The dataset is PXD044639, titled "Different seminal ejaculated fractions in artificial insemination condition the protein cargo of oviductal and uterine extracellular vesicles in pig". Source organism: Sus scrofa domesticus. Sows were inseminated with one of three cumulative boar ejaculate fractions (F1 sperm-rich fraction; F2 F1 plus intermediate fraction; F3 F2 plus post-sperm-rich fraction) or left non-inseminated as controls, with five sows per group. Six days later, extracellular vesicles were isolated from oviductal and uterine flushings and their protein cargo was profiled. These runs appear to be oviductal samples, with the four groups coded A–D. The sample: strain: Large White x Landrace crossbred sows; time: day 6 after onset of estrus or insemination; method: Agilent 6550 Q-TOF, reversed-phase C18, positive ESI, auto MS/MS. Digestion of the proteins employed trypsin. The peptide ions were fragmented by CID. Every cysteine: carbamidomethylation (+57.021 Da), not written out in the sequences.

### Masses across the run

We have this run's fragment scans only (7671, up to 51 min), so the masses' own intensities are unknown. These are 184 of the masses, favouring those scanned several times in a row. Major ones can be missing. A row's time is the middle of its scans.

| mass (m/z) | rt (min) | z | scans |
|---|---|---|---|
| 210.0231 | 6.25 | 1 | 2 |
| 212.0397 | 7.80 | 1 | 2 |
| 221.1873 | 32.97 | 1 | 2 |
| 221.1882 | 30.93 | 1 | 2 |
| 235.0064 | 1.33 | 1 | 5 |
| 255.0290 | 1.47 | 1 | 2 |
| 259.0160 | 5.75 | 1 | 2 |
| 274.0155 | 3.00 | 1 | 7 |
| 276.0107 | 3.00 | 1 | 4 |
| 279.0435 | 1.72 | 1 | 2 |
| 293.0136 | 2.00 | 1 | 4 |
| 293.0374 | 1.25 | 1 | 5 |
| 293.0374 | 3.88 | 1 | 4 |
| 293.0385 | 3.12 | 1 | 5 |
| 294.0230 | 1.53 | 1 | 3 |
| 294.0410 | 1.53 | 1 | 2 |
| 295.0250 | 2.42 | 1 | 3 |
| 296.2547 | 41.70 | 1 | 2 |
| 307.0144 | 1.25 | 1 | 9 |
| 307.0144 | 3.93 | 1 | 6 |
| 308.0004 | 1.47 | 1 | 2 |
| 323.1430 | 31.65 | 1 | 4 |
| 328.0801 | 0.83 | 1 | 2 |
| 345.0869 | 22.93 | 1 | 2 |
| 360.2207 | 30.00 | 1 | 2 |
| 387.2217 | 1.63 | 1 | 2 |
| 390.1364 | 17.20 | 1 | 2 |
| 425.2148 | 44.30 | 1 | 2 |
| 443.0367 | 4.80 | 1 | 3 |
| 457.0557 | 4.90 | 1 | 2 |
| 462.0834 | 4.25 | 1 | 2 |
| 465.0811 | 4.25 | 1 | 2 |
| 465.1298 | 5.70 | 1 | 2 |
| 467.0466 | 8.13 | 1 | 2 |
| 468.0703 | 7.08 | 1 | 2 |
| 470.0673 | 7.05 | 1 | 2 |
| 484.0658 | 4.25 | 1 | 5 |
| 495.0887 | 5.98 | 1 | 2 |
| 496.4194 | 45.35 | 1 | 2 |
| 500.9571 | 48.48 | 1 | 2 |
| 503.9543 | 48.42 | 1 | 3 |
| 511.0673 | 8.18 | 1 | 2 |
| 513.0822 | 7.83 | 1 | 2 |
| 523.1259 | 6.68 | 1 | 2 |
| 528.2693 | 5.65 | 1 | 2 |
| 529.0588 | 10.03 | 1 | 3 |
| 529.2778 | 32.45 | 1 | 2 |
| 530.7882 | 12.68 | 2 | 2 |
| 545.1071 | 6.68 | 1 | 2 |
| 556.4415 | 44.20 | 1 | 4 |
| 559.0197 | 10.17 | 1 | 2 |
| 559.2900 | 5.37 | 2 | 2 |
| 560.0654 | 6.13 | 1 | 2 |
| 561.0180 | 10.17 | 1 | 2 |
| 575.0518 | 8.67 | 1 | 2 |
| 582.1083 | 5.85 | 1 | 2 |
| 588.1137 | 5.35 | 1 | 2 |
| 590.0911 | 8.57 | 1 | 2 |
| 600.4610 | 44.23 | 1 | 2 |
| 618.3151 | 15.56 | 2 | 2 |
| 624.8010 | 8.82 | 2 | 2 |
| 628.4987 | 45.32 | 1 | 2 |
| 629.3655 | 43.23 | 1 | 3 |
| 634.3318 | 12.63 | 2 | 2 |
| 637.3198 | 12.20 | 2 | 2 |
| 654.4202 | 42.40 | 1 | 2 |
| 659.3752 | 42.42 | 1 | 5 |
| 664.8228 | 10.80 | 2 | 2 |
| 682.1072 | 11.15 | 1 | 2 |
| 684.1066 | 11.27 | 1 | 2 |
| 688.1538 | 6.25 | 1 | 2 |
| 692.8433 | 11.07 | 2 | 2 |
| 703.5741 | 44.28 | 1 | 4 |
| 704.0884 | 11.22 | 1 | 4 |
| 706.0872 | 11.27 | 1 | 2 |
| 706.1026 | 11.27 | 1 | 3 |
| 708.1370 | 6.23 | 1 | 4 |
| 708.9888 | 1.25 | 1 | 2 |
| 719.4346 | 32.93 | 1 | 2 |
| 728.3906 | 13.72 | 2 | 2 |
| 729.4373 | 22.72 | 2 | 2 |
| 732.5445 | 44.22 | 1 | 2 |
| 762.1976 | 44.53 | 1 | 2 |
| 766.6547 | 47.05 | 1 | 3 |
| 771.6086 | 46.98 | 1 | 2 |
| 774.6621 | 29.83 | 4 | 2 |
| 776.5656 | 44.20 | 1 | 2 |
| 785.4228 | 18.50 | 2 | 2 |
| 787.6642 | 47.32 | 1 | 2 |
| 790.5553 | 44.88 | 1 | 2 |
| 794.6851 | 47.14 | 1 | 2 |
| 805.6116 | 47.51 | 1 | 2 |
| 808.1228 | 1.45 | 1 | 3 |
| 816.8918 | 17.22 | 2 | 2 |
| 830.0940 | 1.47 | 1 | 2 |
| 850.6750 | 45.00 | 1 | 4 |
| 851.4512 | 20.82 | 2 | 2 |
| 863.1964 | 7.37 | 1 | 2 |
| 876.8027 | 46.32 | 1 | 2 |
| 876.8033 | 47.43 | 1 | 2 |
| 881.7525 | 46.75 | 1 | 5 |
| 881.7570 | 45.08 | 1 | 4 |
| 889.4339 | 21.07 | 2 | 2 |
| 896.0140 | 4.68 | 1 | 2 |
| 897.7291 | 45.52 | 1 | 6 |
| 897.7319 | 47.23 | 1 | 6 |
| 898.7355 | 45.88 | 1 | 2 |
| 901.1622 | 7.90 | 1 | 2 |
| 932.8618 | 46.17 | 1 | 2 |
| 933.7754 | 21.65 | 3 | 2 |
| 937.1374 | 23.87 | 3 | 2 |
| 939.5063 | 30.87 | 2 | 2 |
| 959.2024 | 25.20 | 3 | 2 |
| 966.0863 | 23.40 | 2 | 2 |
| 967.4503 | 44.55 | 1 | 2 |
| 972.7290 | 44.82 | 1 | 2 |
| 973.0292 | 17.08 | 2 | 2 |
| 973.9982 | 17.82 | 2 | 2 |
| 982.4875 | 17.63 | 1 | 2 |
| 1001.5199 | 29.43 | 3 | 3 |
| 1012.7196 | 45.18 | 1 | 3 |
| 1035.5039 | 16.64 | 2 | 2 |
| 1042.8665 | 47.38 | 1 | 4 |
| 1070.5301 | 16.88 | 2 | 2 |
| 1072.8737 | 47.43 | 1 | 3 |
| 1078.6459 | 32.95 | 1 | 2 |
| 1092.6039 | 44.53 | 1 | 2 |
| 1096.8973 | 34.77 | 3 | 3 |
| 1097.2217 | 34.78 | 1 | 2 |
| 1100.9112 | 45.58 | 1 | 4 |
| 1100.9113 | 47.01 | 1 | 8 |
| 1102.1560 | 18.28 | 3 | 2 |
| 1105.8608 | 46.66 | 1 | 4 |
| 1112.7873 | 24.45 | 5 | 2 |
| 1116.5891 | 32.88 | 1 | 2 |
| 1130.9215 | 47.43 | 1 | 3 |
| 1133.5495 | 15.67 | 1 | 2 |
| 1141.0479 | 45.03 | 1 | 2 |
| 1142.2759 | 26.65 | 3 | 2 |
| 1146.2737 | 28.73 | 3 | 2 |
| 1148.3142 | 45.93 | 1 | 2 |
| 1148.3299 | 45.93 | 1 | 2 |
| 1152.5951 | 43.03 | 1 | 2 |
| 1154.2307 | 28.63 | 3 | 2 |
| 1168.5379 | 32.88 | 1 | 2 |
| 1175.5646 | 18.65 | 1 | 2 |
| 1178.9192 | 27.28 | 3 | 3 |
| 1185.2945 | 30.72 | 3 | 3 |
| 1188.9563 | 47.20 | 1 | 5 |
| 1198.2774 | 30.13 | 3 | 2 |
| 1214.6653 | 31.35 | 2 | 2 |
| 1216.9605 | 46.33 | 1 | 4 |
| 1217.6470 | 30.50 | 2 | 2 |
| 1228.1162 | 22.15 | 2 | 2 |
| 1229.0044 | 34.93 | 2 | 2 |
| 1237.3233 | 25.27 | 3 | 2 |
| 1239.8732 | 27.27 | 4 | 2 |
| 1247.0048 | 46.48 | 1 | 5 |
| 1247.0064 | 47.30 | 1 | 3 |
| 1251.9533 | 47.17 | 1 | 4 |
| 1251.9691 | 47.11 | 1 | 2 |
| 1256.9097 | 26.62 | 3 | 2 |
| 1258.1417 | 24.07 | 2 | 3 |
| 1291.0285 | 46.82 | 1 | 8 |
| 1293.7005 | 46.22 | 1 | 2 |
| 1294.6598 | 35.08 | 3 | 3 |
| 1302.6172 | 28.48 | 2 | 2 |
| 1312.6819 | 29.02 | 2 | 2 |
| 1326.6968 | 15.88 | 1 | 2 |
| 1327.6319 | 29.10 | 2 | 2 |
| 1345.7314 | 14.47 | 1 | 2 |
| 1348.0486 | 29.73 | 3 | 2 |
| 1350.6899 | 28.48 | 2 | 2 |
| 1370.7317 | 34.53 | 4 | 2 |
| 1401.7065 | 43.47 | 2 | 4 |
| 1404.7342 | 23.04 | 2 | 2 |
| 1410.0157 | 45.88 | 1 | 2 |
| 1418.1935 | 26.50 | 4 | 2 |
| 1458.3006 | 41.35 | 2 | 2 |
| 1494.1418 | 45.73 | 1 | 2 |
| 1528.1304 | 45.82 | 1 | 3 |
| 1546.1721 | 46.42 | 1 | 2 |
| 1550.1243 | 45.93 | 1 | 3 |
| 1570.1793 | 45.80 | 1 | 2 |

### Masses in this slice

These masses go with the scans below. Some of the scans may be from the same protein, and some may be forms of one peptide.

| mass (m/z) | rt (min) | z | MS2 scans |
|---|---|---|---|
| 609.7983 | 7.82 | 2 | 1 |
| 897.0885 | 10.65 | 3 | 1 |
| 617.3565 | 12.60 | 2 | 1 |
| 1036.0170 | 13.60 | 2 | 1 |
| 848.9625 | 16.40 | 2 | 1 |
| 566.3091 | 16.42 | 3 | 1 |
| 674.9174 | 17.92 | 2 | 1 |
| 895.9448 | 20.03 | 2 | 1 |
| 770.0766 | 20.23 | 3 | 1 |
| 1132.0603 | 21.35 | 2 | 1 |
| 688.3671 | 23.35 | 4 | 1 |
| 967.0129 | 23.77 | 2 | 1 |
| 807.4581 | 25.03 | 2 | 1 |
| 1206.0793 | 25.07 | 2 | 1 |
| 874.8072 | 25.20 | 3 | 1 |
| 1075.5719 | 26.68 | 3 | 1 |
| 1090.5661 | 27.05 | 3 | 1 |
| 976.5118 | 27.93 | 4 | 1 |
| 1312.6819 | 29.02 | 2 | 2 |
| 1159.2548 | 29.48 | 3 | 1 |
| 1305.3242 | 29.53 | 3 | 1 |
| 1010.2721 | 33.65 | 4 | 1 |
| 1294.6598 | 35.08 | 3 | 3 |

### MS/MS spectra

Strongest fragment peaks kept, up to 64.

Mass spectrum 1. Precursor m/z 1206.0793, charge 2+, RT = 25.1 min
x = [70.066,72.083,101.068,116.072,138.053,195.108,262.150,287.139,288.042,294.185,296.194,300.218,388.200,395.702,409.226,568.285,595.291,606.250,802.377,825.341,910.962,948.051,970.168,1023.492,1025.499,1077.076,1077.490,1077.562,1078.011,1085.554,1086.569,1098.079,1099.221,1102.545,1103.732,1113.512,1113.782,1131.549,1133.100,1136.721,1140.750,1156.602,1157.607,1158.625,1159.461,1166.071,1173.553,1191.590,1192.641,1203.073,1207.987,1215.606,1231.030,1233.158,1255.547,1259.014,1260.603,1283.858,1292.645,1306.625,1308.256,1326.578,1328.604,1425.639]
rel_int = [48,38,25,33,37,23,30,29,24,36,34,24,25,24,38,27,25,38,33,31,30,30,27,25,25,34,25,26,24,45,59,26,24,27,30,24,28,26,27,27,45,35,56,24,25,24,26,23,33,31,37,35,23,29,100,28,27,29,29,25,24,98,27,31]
Top hit: GFTGQDPVALVAPFWDDADFSR
Match confidence: fairly high, 90%
Other candidates: none
Protein: Mucin 4, cell surface associated (A0A4X1TNC5)
Ion assignments: 262.150 (y2) | 409.226 (y3) | 595.291 (y5) | 825.341 (y7) | 1255.547 (y10) | 1326.578 (y11) | 1425.639 (y12) | 606.250 (b6) | 802.377 (b8) | 1085.554 (b11) | 1156.602 (b12) | 70.066 (imm P) | 72.083 (imm V)

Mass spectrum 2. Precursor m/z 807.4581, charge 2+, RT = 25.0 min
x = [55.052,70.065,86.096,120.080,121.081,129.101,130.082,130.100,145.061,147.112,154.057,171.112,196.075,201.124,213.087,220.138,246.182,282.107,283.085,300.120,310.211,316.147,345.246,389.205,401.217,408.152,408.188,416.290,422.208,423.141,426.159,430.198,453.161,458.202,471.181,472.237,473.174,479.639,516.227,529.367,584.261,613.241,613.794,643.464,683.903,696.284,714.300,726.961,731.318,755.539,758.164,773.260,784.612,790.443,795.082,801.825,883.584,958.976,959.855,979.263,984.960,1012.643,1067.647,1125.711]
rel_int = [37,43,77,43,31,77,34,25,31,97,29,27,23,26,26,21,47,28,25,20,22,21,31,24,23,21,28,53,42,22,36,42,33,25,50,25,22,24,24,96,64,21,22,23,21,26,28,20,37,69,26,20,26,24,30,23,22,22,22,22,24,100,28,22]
Top hit: ETSGNLEQLLLAVVK
Match confidence: high, 99%
Other candidates: none
Protein: Annexin (A0A8D0ZKN2)
Ion assignments: 147.112 (y1) | 246.182 (y2) | 345.246 (y3) | 416.290 (y4) | 529.367 (y5) | 755.539 (y7) | 883.584 (y8) | 1012.643 (y9) | 1125.711 (y10) | 731.318 (b7) | 129.101 (y1-18) | 683.903 (y13-17^2+) | 213.087 (b2-18) | 300.120 (b3-18) | 471.181 (b5-18) | 584.261 (b6-18) | 714.300 (b7-17) | 86.096 (imm L/I)

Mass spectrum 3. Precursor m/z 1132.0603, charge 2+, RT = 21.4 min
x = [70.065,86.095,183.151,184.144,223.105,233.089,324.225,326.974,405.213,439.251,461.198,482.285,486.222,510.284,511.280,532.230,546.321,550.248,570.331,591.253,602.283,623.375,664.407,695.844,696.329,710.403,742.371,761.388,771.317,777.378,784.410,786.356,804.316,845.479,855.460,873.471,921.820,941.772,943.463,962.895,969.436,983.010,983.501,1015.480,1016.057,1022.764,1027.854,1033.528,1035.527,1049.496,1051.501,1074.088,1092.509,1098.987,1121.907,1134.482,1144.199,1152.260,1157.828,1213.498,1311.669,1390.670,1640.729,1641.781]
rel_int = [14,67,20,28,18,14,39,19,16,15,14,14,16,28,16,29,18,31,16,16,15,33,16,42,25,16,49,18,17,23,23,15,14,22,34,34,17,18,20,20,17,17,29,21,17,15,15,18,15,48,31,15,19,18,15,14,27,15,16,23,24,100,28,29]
Top hit: LDAPIISYPPFPGNESNYLR
Match confidence: fairly high, 90%
Other candidates: none
Protein: Radial spoke head component 4A (RSPH4A, I3L7G2)
Ion assignments: 1049.496 (y9) | 1390.670 (y12) | 695.844 (y12^2+) | 777.378 (y13^2+) | 510.284 (b5) | 623.375 (b6) | 710.403 (b7) | 873.471 (b8) | 855.460 (b8-18) | 845.479 (a8) | 324.225 (internal PII) | 70.065 (imm P) | 86.095 (imm L/I)

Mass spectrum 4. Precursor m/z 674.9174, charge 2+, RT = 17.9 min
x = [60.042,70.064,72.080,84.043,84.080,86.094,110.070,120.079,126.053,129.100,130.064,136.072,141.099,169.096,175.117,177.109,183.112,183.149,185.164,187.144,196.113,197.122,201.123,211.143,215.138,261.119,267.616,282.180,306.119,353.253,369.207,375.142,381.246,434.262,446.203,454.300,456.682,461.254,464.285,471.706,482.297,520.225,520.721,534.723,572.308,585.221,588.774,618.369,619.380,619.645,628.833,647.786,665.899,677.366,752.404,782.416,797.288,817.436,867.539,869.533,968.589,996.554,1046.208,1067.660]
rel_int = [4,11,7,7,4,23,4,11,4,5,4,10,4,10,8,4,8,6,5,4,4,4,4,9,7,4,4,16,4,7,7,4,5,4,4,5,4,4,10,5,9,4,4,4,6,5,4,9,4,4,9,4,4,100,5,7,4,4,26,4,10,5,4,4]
Top hit: LPAVTPAQIVIAR
Match confidence: high, 99%
Other candidates: none
Protein: Radial spoke head component 4A (RSPH4A, I3L7G2)
Ion assignments: 175.117 (y1) | 867.539 (y8) | 968.589 (y9) | 1067.660 (y10) | 618.369 (y12^2+) | 211.143 (b2) | 282.180 (b3) | 381.246 (b4) | 482.297 (b5) | 464.285 (b5-18) | 183.149 (a2) | 353.253 (a4) | 454.300 (a5) | 70.064 (imm P) | 72.080 (imm V) | 84.043 (imm Q-17) | 86.094 (imm L/I)

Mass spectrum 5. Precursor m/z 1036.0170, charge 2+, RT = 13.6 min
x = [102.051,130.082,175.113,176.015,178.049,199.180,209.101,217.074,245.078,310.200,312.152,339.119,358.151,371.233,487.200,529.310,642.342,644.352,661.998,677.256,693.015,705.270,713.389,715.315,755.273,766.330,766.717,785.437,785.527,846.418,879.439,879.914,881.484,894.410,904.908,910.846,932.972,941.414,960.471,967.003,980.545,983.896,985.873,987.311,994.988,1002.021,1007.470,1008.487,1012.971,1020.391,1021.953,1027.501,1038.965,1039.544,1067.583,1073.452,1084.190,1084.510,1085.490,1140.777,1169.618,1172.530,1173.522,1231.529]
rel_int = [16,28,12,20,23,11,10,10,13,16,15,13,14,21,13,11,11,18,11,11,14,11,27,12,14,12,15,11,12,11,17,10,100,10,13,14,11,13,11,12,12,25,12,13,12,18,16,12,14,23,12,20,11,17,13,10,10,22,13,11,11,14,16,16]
Top hit: LLEDDSETTSVPAPSSAPVR
Match confidence: fairly high, 90%
Other candidates: none
Protein: BAR/IMD domain-containing adapter protein 2-like 1 (BAIAP2L1, A0A8D1JGT7)
Ion assignments: 371.233 (y3) | 529.310 (y5) | 713.389 (y7) | 881.484 (y9) | 980.545 (y10) | 1067.583 (y11) | 1073.452 (b10-18) | 1172.530 (b11-18) | 199.180 (a2) | 1027.501 (precursor-17^2+)

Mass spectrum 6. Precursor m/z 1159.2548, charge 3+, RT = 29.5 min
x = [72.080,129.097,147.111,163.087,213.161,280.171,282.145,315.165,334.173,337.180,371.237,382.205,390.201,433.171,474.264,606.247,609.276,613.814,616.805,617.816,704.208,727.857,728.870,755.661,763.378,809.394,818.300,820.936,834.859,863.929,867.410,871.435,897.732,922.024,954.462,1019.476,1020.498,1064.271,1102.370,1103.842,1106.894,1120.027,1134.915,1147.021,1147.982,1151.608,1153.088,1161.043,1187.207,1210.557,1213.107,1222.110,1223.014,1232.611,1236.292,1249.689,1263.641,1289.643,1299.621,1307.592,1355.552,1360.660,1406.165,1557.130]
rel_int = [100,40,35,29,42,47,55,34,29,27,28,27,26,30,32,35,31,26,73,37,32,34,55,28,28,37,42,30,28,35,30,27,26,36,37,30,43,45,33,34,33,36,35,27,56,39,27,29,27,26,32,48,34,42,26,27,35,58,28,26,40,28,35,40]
Top hit: EPVLPLSEDFVLDALSQDFAGPPAASSLFEDAK
Match confidence: low, 60%
Other candidates: anything else - low, 40%
Protein: Calpastatin (CAST, P12675), if the peptide is right
Ion assignments: 147.111 (y1) | 609.276 (y5) | 809.394 (y7) | 1232.611 (y12) | 616.805 (y12^2+) | 1360.660 (y14) | 315.165 (y3-18) | 1020.498 (y10-18) | 390.201 (internal LFE) | 72.080 (imm V)

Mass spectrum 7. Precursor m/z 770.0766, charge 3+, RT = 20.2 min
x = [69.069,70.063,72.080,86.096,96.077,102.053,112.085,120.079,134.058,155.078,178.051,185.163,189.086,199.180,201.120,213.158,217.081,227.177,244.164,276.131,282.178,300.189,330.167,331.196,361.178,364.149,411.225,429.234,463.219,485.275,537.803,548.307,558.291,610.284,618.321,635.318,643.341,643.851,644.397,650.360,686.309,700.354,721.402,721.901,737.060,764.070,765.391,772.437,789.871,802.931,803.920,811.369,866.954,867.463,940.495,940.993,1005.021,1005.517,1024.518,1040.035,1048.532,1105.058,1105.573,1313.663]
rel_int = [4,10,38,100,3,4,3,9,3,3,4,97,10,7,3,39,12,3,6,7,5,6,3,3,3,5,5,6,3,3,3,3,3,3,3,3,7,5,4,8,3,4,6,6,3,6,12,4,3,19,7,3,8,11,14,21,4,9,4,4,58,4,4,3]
Top hit: VISEFQYRPGGPVIDFLNTR
Match confidence: high, 99%
Other candidates: none
Protein: Mucin 4, cell surface associated (A0A4X1TNC5)
Ion assignments: 650.360 (y5) | 765.391 (y6) | 537.803 (y9^2+) | 643.341 (y12^2+) | 721.402 (y13^2+) | 802.931 (y14^2+) | 866.954 (y15^2+) | 940.495 (y16^2+) | 1005.021 (y17^2+) | 1048.532 (y18^2+) | 1105.058 (y19^2+) | 213.158 (b2) | 300.189 (b3) | 429.234 (b4) | 485.275 (y4-18) | 1040.035 (y18-17^2+) | 282.178 (b3-18) | 411.225 (b4-18) | 558.291 (b5-18) | 1005.517 (b8-18) | 1313.663 (b12-18) | 185.163 (a2) | 764.070 (precursor-18^3+) | 189.086 (internal SE-28) | 217.081 (internal SE) | 330.167 (internal ISE) | 364.149 (internal SEF) | 70.063 (imm P) | 72.080 (imm V) | 86.096 (imm L/I) | 120.079 (imm F) | 721.901 (y13^2+ 13C) | 867.463 (y15^2+ 13C) | 940.993 (y16^2+ 13C)

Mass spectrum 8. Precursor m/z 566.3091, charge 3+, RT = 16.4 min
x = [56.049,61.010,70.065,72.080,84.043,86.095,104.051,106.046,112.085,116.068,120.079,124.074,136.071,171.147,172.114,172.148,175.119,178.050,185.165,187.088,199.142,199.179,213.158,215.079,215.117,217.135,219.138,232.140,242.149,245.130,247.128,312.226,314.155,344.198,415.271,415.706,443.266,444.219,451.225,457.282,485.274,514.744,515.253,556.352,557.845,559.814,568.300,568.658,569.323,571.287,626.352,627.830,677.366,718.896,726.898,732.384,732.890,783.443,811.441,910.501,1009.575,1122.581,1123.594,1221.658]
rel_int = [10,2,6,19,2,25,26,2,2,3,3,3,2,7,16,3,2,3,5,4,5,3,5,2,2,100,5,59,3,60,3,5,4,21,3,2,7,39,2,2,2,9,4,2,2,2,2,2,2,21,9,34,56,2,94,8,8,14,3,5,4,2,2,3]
Top hit: MLVVLLQANRDPDGR
Match confidence: high, 99%
Other candidates: none
Protein: Annexin (A0A8D0ZKN2)
Ion assignments: 175.119 (y1) | 232.140 (y2) | 444.219 (y4) | 514.744 (y9^2+) | 571.287 (y10^2+) | 627.830 (y11^2+) | 677.366 (y12^2+) | 726.898 (y13^2+) | 783.443 (y14^2+) | 245.130 (b2) | 344.198 (b3) | 443.266 (b4) | 556.352 (b5) | 217.135 (a2) | 415.271 (a4) | 171.147 (internal VV-28) | 185.165 (internal LV-28) | 199.142 (internal VV) | 213.158 (internal LV) | 242.149 (internal LQ) | 312.226 (internal LVV) | 70.065 (imm P) | 72.080 (imm V) | 86.095 (imm L/I) | 104.051 (imm M) | 112.085 (imm R-17)

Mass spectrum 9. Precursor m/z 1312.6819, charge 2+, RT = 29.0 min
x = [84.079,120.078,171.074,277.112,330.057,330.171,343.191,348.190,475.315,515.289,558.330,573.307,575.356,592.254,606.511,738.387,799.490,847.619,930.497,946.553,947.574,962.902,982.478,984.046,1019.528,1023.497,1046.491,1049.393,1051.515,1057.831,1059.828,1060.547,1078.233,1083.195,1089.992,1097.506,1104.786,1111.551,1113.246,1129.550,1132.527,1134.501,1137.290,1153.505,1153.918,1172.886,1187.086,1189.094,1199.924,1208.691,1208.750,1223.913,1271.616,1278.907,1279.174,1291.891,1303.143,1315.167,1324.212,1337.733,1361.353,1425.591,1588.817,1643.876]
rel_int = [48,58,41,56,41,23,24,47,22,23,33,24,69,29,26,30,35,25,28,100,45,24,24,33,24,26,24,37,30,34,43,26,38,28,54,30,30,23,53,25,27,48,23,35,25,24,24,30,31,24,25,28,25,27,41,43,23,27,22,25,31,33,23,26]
Top hit: FELFSLSGTFGTEYVFPEVLLTK
Match confidence: fairly high, 90%
Other candidates: none
Protein: CN hydrolase domain-containing protein (VNN2, A0A4X1V8P2)
Ion assignments: 799.490 (y7) | 946.553 (y8) | 1208.691 (y10) | 1337.733 (y11) | 982.478 (b9) | 1129.550 (b10) | 1111.551 (b10-18)

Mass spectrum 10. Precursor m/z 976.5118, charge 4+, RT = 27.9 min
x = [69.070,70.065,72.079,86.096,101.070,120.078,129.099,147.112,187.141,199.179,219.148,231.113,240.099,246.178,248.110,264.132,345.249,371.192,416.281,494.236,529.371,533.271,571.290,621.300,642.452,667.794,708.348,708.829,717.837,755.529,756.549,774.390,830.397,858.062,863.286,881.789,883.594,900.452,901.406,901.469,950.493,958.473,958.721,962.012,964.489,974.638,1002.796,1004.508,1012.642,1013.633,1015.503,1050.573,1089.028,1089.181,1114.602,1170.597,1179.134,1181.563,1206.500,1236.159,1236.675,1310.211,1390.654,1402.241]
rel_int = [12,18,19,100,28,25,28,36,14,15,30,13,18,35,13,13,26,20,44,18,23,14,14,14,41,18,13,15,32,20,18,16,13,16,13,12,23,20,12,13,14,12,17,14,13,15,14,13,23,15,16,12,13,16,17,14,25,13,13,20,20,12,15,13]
Relative to scan 2, the neutral mass is about 2289.12 Da heavier. Shared peaks include that scan's y1, y2, y3, y4, y5, y7, y8 and y9.
Top hit: VFDKYM[Oxidation]TISGFQIEETIDRETSGNLEQLLLAVVK
Match confidence: fairly high, 90%
Other candidates: none
Protein: Annexin (A0A8D0ZKN2)
Ion assignments: 147.112 (y1) | 246.178 (y2) | 345.249 (y3) | 416.281 (y4) | 529.371 (y5) | 642.452 (y6) | 755.529 (y7) | 883.594 (y8) | 1012.642 (y9) | 1114.602 (y20^2+) | 1179.134 (y21^2+) | 901.406 (b7) | 1170.597 (y21-17^2+) | 950.493 (b8-64) | 708.348 (b12-18^2+) | 708.829 (b12-17^2+) | 219.148 (a2) | 371.192 (internal QIE) | 72.079 (imm V) | 86.096 (imm L/I) | 101.070 (imm Q) | 120.078 (imm F)

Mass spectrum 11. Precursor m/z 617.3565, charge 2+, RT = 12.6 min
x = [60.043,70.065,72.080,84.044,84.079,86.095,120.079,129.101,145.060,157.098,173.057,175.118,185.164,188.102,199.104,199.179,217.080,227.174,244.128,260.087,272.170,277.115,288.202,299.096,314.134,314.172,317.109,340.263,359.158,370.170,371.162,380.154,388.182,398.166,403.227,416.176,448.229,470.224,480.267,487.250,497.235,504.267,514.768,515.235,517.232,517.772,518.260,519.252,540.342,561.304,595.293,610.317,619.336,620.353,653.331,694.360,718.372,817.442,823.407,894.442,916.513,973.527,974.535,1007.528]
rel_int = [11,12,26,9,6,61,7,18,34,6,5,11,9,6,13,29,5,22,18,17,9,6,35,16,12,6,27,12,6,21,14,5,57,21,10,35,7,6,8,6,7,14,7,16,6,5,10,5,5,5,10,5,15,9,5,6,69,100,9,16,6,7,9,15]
Top hit: ILLAEVDAHPR
Match confidence: high, 99%
Other candidates: none
Protein: CN hydrolase domain-containing protein (VNN2, A0A4X1V8P2)
Ion assignments: 175.118 (y1) | 272.170 (y2) | 480.267 (y4) | 595.293 (y5) | 694.360 (y6) | 823.407 (y7) | 894.442 (y8) | 1007.528 (y9) | 504.267 (y9^2+) | 227.174 (b2) | 340.263 (b3) | 540.342 (b5) | 199.179 (a2) | 314.172 (internal LAE) | 70.065 (imm P) | 72.080 (imm V) | 84.044 (imm E-18) | 86.095 (imm L/I)
Likely also present: SGDGVVTVDDLR, charge 2, m/z 616.81; its peaks: 145.060 (b2) | 260.087 (b3) | 288.202 (y2) | 317.109 (b4) | 403.227 (y3) | 416.176 (b5) | 718.372 (y6) | 817.442 (y7) | 916.513 (y8) | 973.527 (y9)

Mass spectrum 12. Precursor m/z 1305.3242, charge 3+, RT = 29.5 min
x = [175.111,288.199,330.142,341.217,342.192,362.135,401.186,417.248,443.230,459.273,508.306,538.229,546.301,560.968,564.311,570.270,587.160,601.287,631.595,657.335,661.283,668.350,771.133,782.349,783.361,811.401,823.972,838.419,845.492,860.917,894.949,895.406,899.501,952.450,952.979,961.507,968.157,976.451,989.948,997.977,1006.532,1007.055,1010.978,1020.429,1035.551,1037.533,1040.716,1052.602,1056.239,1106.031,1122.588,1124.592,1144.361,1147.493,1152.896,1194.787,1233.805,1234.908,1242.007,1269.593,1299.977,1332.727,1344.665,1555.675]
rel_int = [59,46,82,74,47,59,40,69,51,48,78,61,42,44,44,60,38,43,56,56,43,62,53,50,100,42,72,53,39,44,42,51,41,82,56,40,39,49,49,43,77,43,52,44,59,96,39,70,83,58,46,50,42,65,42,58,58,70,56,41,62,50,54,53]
Top hit: DLLDDLKSELSGNFEQVILGM[Oxidation]M[Oxidation]TPTVLYDVQELR
Match confidence: low, 60%
Other candidates: FGPGLPLTVSWSRLSGDTTVSDGDHVCGSALSLRGGVR - very low, 5%; anything else - very low, 35%
Different peptides fit this precursor.
Protein: Annexin A4 (ANXA4, P08132), if the peptide is right
Ion assignments (best match): 288.199 (y2) | 417.248 (y3) | 1035.551 (y8) | 1332.727 (y11) | 952.450 (b17^2+) | 1124.592 (b10-18)

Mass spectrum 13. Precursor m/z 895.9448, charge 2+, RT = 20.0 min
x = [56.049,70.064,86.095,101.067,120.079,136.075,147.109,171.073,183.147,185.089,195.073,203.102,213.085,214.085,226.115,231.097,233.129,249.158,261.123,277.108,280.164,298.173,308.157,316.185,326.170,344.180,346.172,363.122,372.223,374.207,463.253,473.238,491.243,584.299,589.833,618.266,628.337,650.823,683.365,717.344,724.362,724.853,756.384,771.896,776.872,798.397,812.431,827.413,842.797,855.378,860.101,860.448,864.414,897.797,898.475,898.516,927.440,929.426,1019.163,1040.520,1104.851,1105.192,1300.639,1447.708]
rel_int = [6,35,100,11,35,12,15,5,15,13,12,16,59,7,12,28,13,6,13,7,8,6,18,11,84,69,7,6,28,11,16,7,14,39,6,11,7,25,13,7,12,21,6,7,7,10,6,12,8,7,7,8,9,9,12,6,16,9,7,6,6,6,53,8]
Top hit: ETIFPYLEDVPDPQK
Match confidence: high, 99%
Other candidates: none
Protein: CN hydrolase domain-containing protein (VNN2, A0A4X1V8P2)
Ion assignments: 372.223 (y3) | 584.299 (y5) | 683.365 (y6) | 798.397 (y7) | 927.440 (y8) | 1040.520 (y9) | 1300.639 (y11) | 650.823 (y11^2+) | 1447.708 (y12) | 724.362 (y12^2+) | 231.097 (b2) | 344.180 (b3) | 771.896 (y13-18^2+) | 213.085 (b2-18) | 326.170 (b3-18) | 473.238 (b4-18) | 203.102 (a2) | 316.185 (a3) | 233.129 (internal PY-28) | 261.123 (internal PY) | 374.207 (internal PYL) | 717.344 (internal PYLEDV) | 70.064 (imm P) | 86.095 (imm L/I) | 120.079 (imm F) | 136.075 (imm Y)

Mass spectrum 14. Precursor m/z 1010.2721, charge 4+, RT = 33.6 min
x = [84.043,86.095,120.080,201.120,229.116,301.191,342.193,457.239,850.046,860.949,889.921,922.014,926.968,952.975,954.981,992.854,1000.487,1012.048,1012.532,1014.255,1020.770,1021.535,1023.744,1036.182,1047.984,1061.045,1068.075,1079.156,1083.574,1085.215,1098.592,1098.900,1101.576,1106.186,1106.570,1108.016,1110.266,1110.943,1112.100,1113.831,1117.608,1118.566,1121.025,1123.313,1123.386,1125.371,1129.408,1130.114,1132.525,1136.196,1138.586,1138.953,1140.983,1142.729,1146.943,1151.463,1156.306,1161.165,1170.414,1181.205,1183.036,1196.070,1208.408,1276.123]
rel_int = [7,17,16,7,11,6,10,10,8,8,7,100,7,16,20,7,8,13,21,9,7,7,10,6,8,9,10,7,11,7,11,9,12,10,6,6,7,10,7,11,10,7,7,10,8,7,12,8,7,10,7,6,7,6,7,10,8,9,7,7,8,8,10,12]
Top hit: DLLDDLKSELSGNFEQVILGMMTPTVLYDVQELRR
Match confidence: low, 60%
Other candidates: anything else - low, 40%
Protein: Annexin A4 (ANXA4, P08132), if the peptide is right
Ion assignments: 860.949 (y14^2+) | 954.981 (y16^2+) | 1068.075 (y18^2+) | 1117.608 (y19^2+) | 1118.566 (y29^3+) | 229.116 (b2) | 342.193 (b3) | 1000.487 (b18-17^2+) | 201.120 (a2) | 84.043 (imm E-18) | 86.095 (imm L/I) | 120.080 (imm F)

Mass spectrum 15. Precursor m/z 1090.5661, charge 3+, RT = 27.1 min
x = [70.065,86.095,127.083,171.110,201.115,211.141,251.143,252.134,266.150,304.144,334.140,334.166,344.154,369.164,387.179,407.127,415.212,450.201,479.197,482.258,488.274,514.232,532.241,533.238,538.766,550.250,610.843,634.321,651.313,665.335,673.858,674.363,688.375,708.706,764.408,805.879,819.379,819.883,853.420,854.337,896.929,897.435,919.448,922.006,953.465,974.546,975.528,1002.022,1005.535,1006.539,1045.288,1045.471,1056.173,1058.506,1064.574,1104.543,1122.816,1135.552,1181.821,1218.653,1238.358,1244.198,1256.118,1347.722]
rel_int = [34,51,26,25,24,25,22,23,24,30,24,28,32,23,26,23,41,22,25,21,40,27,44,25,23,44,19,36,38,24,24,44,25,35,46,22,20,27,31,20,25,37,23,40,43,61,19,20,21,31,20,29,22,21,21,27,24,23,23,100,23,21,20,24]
Top hit: TSPTYPTAVNWGAYTLSIQPFPILQNSFR
Match confidence: fairly high, 90%
Other candidates: none
Protein: CN hydrolase domain-containing protein (VNN2, A0A4X1V8P2)
Ion assignments: 651.313 (y5) | 764.408 (y6) | 974.546 (y8) | 1218.653 (y10) | 673.858 (y11^2+) | 387.179 (b4) | 550.250 (b5) | 819.379 (b8) | 665.335 (y11-17^2+) | 532.241 (b5-18) | 70.065 (imm P) | 86.095 (imm L/I)

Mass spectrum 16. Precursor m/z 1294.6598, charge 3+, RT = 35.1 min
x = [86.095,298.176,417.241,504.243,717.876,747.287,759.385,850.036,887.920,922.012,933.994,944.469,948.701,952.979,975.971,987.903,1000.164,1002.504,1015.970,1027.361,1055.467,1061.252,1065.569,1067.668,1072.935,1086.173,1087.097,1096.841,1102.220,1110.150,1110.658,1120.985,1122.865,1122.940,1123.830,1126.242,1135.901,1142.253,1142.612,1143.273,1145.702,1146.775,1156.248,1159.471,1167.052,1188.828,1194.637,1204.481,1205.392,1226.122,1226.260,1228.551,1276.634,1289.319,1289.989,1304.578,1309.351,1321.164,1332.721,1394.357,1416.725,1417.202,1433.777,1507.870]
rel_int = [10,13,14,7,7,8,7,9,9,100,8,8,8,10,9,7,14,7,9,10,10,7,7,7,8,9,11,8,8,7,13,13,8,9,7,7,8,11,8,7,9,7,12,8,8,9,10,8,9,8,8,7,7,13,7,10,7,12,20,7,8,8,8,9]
Top hit: DLLDDLKSELSGNFEQVILGMMTPTVLYDVQELR
Match confidence: low, 60%
Other candidates: anything else - low, 40%
Protein: Annexin A4 (ANXA4, P08132), if the peptide is right
Ion assignments: 417.241 (y3) | 759.385 (y6) | 1332.721 (y11) | 1433.777 (y12) | 1142.612 (b10) | 1065.569 (b19^2+) | 1416.725 (y12-17) | 86.095 (imm L/I)

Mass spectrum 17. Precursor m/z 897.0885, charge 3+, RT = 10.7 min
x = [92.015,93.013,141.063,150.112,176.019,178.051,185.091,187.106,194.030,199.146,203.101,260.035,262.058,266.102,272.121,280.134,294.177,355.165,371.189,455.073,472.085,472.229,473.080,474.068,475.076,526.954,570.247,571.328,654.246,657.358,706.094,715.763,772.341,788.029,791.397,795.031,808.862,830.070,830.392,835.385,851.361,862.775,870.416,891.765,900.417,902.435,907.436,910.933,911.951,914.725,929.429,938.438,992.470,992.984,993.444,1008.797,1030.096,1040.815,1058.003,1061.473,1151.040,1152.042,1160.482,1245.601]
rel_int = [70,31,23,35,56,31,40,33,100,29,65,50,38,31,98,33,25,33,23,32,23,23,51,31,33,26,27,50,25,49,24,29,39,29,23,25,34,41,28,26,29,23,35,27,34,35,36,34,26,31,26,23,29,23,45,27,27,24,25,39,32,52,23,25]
Top hit: TTSVTSEYGTPHIDHLEQSSDKEK
Match confidence: low, 60%
Other candidates: anything else - low, 40%
Protein: Radial spoke head component 4A (RSPH4A, I3L7G2), if the peptide is right
Ion assignments: 910.933 (y16^2+) | 992.470 (y17^2+) | 1151.040 (y20^2+) | 203.101 (b2) | 870.416 (b16^2+) | 902.435 (y16-17^2+) | 185.091 (b2-18) | 272.121 (b3-18) | 371.189 (b4-18) | 851.361 (b8-18)

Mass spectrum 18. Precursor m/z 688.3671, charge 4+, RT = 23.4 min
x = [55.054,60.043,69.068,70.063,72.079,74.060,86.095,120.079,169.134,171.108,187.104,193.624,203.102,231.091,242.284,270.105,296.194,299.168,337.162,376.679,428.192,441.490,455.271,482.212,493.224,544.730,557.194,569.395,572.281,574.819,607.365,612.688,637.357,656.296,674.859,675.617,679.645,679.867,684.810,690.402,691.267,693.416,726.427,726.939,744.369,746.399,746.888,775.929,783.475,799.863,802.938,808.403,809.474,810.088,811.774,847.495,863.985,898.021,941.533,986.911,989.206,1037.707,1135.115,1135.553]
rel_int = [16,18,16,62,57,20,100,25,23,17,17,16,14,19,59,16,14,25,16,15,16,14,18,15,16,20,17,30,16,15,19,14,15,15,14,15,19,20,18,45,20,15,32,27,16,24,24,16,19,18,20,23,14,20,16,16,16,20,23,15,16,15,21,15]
Top hit: IGESAAGSPVSTELGQVLIEISSIHKK
Match confidence: low, 60%
Other candidates: anything else - low, 40%
Protein: BAR/IMD domain-containing adapter protein 2-like 1 (BAIAP2L1, A0A8D1JGT7), if the peptide is right
Ion assignments: 74.060 (y1^2+) | 941.533 (y8) | 726.427 (y13^2+) | 847.495 (y15^2+) | 898.021 (y16^2+) | 299.168 (internal LGQ) | 70.063 (imm P) | 72.079 (imm V) | 86.095 (imm L/I)

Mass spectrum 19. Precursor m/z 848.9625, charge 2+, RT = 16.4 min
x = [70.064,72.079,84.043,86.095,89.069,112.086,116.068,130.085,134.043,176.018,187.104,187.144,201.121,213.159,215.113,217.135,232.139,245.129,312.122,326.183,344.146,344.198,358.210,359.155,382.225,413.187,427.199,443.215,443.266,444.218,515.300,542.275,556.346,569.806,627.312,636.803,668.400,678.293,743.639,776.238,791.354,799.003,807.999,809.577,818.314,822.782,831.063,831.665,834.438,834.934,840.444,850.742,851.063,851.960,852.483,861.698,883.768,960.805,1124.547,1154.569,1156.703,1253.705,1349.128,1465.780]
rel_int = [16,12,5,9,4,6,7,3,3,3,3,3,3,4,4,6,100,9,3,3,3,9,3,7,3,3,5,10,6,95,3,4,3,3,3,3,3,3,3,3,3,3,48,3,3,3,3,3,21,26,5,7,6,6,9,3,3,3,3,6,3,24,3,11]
The same neutral mass as scan 8, at another charge and at about the same time. Shared peaks include that scan's b2, b3, b4, b5, y2 and y4.
Top hit: MLVVLLQANRDPDGR
Match confidence: fairly high, 90%
Other candidates: none
Protein: Annexin (A0A8D0ZKN2)
Ion assignments: 232.139 (y2) | 444.218 (y4) | 245.129 (b2) | 344.198 (b3) | 443.266 (b4) | 556.346 (b5) | 1253.705 (b11) | 1465.780 (b13) | 215.113 (y2-17) | 1124.547 (y10-17) | 326.183 (b3-18) | 217.135 (a2) | 840.444 (precursor-17^2+) | 213.159 (internal LV) | 70.064 (imm P) | 72.079 (imm V) | 84.043 (imm Q-17) | 86.095 (imm L/I) | 112.086 (imm R-17)

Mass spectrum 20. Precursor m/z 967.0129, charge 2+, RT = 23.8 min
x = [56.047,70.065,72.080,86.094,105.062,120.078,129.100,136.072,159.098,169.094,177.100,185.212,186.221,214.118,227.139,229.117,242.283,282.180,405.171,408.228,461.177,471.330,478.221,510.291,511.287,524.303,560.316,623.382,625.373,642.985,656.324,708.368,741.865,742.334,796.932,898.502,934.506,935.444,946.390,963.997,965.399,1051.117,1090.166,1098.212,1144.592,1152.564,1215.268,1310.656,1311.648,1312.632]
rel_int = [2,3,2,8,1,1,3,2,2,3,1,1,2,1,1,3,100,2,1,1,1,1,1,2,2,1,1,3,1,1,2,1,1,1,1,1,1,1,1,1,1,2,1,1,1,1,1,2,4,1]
Top hit: VELPAIPASGNFLQYWK
Match confidence: low, 60%
Other candidates: anything else - low, 40%
Protein: Mucin 4, cell surface associated (A0A4X1TNC5), if the peptide is right
Ion assignments: 1310.656 (y11) | 229.117 (b2) | 510.291 (b5) | 623.382 (b6) | 70.065 (imm P) | 72.080 (imm V) | 86.094 (imm L/I) | 120.078 (imm F)

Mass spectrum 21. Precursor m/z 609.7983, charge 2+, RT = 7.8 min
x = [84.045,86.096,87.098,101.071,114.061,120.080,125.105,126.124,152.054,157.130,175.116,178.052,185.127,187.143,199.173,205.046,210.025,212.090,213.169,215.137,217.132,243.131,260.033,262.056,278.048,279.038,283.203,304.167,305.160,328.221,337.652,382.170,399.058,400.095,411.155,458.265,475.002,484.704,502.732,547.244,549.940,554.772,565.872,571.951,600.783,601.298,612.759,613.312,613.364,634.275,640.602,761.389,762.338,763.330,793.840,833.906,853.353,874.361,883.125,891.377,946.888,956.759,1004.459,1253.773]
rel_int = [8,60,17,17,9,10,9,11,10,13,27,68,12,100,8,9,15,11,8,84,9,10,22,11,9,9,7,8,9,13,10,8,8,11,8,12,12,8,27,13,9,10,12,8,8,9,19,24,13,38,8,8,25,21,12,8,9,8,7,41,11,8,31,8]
Top hit: TLIEQSNEER
Match confidence: high, 99%
Other candidates: none
Protein: Clusterin (CLU, Q29549)
Ion assignments: 175.116 (y1) | 547.244 (y4) | 634.275 (y5) | 762.338 (y6) | 891.377 (y7) | 1004.459 (y8) | 502.732 (y8^2+) | 215.137 (b2) | 328.221 (b3) | 187.143 (a2) | 243.131 (internal IE) | 84.045 (imm E-18) | 86.096 (imm L/I) | 101.071 (imm Q)

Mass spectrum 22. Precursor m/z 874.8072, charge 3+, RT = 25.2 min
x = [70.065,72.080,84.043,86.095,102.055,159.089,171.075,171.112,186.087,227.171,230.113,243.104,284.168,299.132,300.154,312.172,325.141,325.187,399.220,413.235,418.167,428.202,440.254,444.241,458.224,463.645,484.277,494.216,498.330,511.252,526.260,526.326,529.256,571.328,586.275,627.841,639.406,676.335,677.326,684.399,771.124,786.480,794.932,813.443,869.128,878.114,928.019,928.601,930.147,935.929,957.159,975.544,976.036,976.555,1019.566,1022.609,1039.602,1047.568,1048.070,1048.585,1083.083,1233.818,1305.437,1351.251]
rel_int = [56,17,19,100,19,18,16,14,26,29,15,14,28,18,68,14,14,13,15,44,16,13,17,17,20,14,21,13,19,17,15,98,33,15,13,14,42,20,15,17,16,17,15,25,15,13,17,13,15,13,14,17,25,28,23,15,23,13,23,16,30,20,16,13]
Top hit: IGESAAGSPVSTELGQVLIEISSIHK
Match confidence: fairly high, 90%
Other candidates: none
Protein: BAR/IMD domain-containing adapter protein 2-like 1 (BAIAP2L1, A0A8D1JGT7)
Ion assignments: 284.168 (y2) | 484.277 (y4) | 684.399 (y6) | 813.443 (y7) | 1039.602 (y9) | 975.544 (y18^2+) | 1047.568 (y20^2+) | 1083.083 (y21^2+) | 171.112 (b2) | 300.154 (b3) | 458.224 (b5) | 529.256 (b6) | 586.275 (b7) | 511.252 (b6-18) | 869.128 (precursor-17^3+) | 230.113 (internal SAA) | 70.065 (imm P) | 72.080 (imm V) | 84.043 (imm E-18) | 86.095 (imm L/I) | 102.055 (imm E) | 1048.070 (y20^2+ 13C)

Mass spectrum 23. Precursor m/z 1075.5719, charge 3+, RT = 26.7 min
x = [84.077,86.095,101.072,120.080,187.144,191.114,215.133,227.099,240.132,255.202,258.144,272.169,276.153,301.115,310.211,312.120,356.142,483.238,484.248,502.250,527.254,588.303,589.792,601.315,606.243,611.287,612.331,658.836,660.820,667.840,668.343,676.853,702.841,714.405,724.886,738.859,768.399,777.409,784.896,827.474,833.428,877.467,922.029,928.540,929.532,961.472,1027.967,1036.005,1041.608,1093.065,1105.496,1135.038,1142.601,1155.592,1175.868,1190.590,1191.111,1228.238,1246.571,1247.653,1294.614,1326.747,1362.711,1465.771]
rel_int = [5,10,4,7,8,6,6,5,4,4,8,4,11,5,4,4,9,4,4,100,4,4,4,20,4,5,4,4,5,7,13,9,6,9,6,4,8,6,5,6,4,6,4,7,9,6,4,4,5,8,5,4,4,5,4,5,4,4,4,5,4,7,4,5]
Top hit: TIFPHTAGANQTLLSFAQGDIITLLVPEEK
Match confidence: fairly high, 90%
Other candidates: none
Protein: BAR/IMD domain-containing adapter protein 2-like 1 (BAIAP2L1, A0A8D1JGT7)
Ion assignments: 276.153 (y2) | 502.250 (y4) | 601.315 (y5) | 714.405 (y6) | 827.474 (y7) | 928.540 (y8) | 1041.608 (y9) | 1326.747 (y12) | 215.133 (b2) | 768.399 (b7) | 676.853 (b13^2+) | 1465.771 (b14) | 1036.005 (b20^2+) | 258.144 (y2-18) | 484.248 (y4-18) | 667.840 (b13-18^2+) | 668.343 (b13-17^2+) | 724.886 (b14-17^2+) | 1190.590 (b23-18^2+) | 1191.111 (b23-17^2+) | 1247.653 (b24-17^2+) | 187.144 (a2) | 301.115 (internal QGD) | 310.211 (internal LVP) | 356.142 (internal PEE) | 86.095 (imm L/I) | 101.072 (imm Q) | 120.080 (imm F)

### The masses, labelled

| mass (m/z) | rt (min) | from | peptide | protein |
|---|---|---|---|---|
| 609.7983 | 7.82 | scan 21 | TLIEQSNEER | CLU |
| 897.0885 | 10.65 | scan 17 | TTSVTSEYGTPHIDHLEQSSDKEK (uncertain) | RSPH4A, if the peptide is right |
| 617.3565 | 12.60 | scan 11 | ILLAEVDAHPR | VNN2 |
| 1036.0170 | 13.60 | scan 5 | LLEDDSETTSVPAPSSAPVR | BAIAP2L1 |
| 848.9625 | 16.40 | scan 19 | MLVVLLQANRDPDGR | Annexin (A0A8D0ZKN2) |
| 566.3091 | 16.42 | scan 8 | MLVVLLQANRDPDGR | Annexin (A0A8D0ZKN2) |
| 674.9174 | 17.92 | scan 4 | LPAVTPAQIVIAR | RSPH4A |
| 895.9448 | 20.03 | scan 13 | ETIFPYLEDVPDPQK | VNN2 |
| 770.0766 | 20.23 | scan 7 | VISEFQYRPGGPVIDFLNTR | Mucin 4, cell surface associated (A0A4X1TNC5) |
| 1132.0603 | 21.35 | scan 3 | LDAPIISYPPFPGNESNYLR | RSPH4A |
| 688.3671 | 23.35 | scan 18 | IGESAAGSPVSTELGQVLIEISSIHKK (uncertain) | BAIAP2L1, if the peptide is right |
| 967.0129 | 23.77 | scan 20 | VELPAIPASGNFLQYWK (uncertain) | Mucin 4, cell surface associated (A0A4X1TNC5), if the peptide is right |
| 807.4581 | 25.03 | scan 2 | ETSGNLEQLLLAVVK | Annexin (A0A8D0ZKN2) |
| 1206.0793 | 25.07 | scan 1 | GFTGQDPVALVAPFWDDADFSR | Mucin 4, cell surface associated (A0A4X1TNC5) |
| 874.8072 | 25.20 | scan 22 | IGESAAGSPVSTELGQVLIEISSIHK | BAIAP2L1 |
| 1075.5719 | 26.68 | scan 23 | TIFPHTAGANQTLLSFAQGDIITLLVPEEK | BAIAP2L1 |
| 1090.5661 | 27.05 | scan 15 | TSPTYPTAVNWGAYTLSIQPFPILQNSFR | VNN2 |
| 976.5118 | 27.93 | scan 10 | VFDKYM[Oxidation]TISGFQIEETIDRETSGNLEQLLLAVVK | Annexin (A0A8D0ZKN2) |
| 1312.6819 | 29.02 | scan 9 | FELFSLSGTFGTEYVFPEVLLTK | VNN2 |
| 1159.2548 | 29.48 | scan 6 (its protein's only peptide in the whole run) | EPVLPLSEDFVLDALSQDFAGPPAASSLFEDAK (uncertain) | CAST, if the peptide is right (rests on one peptide) |
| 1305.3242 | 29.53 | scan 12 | DLLDDLKSELSGNFEQVILGM[Oxidation]M[Oxidation]TPTVLYDVQELR (uncertain) | ANXA4, if the peptide is right |
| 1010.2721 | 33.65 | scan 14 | DLLDDLKSELSGNFEQVILGMMTPTVLYDVQELRR (uncertain) | ANXA4, if the peptide is right |
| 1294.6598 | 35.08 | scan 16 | DLLDDLKSELSGNFEQVILGMMTPTVLYDVQELR (uncertain) | ANXA4, if the peptide is right |

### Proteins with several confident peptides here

- Scans 1 and 7: 2 peptides of Mucin 4, cell surface associated (A0A4X1TNC5). These scans cover residues 149-170 and 997-1016 of its 1180 residues. Scan 20 may belong here too.
- Scans 2, 8, 10 and 19: 3 peptides of Annexin (A0A8D0ZKN2). These scans cover residues 152-166 and 209-242 of its 321 residues.
- Scans 3 and 4: 2 peptides of Radial spoke head component 4A (RSPH4A, I3L7G2). These scans cover residues 456-468 and 478-497 of its 733 residues. Scan 17 may belong here too.
- Scans 5, 22 and 23: 3 peptides of BAR/IMD domain-containing adapter protein 2-like 1 (BAIAP2L1, A0A8D1JGT7). These scans cover residues 88-113, 376-405 and 429-448 of its 539 residues. Scan 18 may belong here too.
- Scans 9, 11, 13 and 15: 4 peptides of CN hydrolase domain-containing protein (VNN2, A0A4X1V8P2). These scans cover residues 91-105, 299-338 and 426-448 of its 521 residues.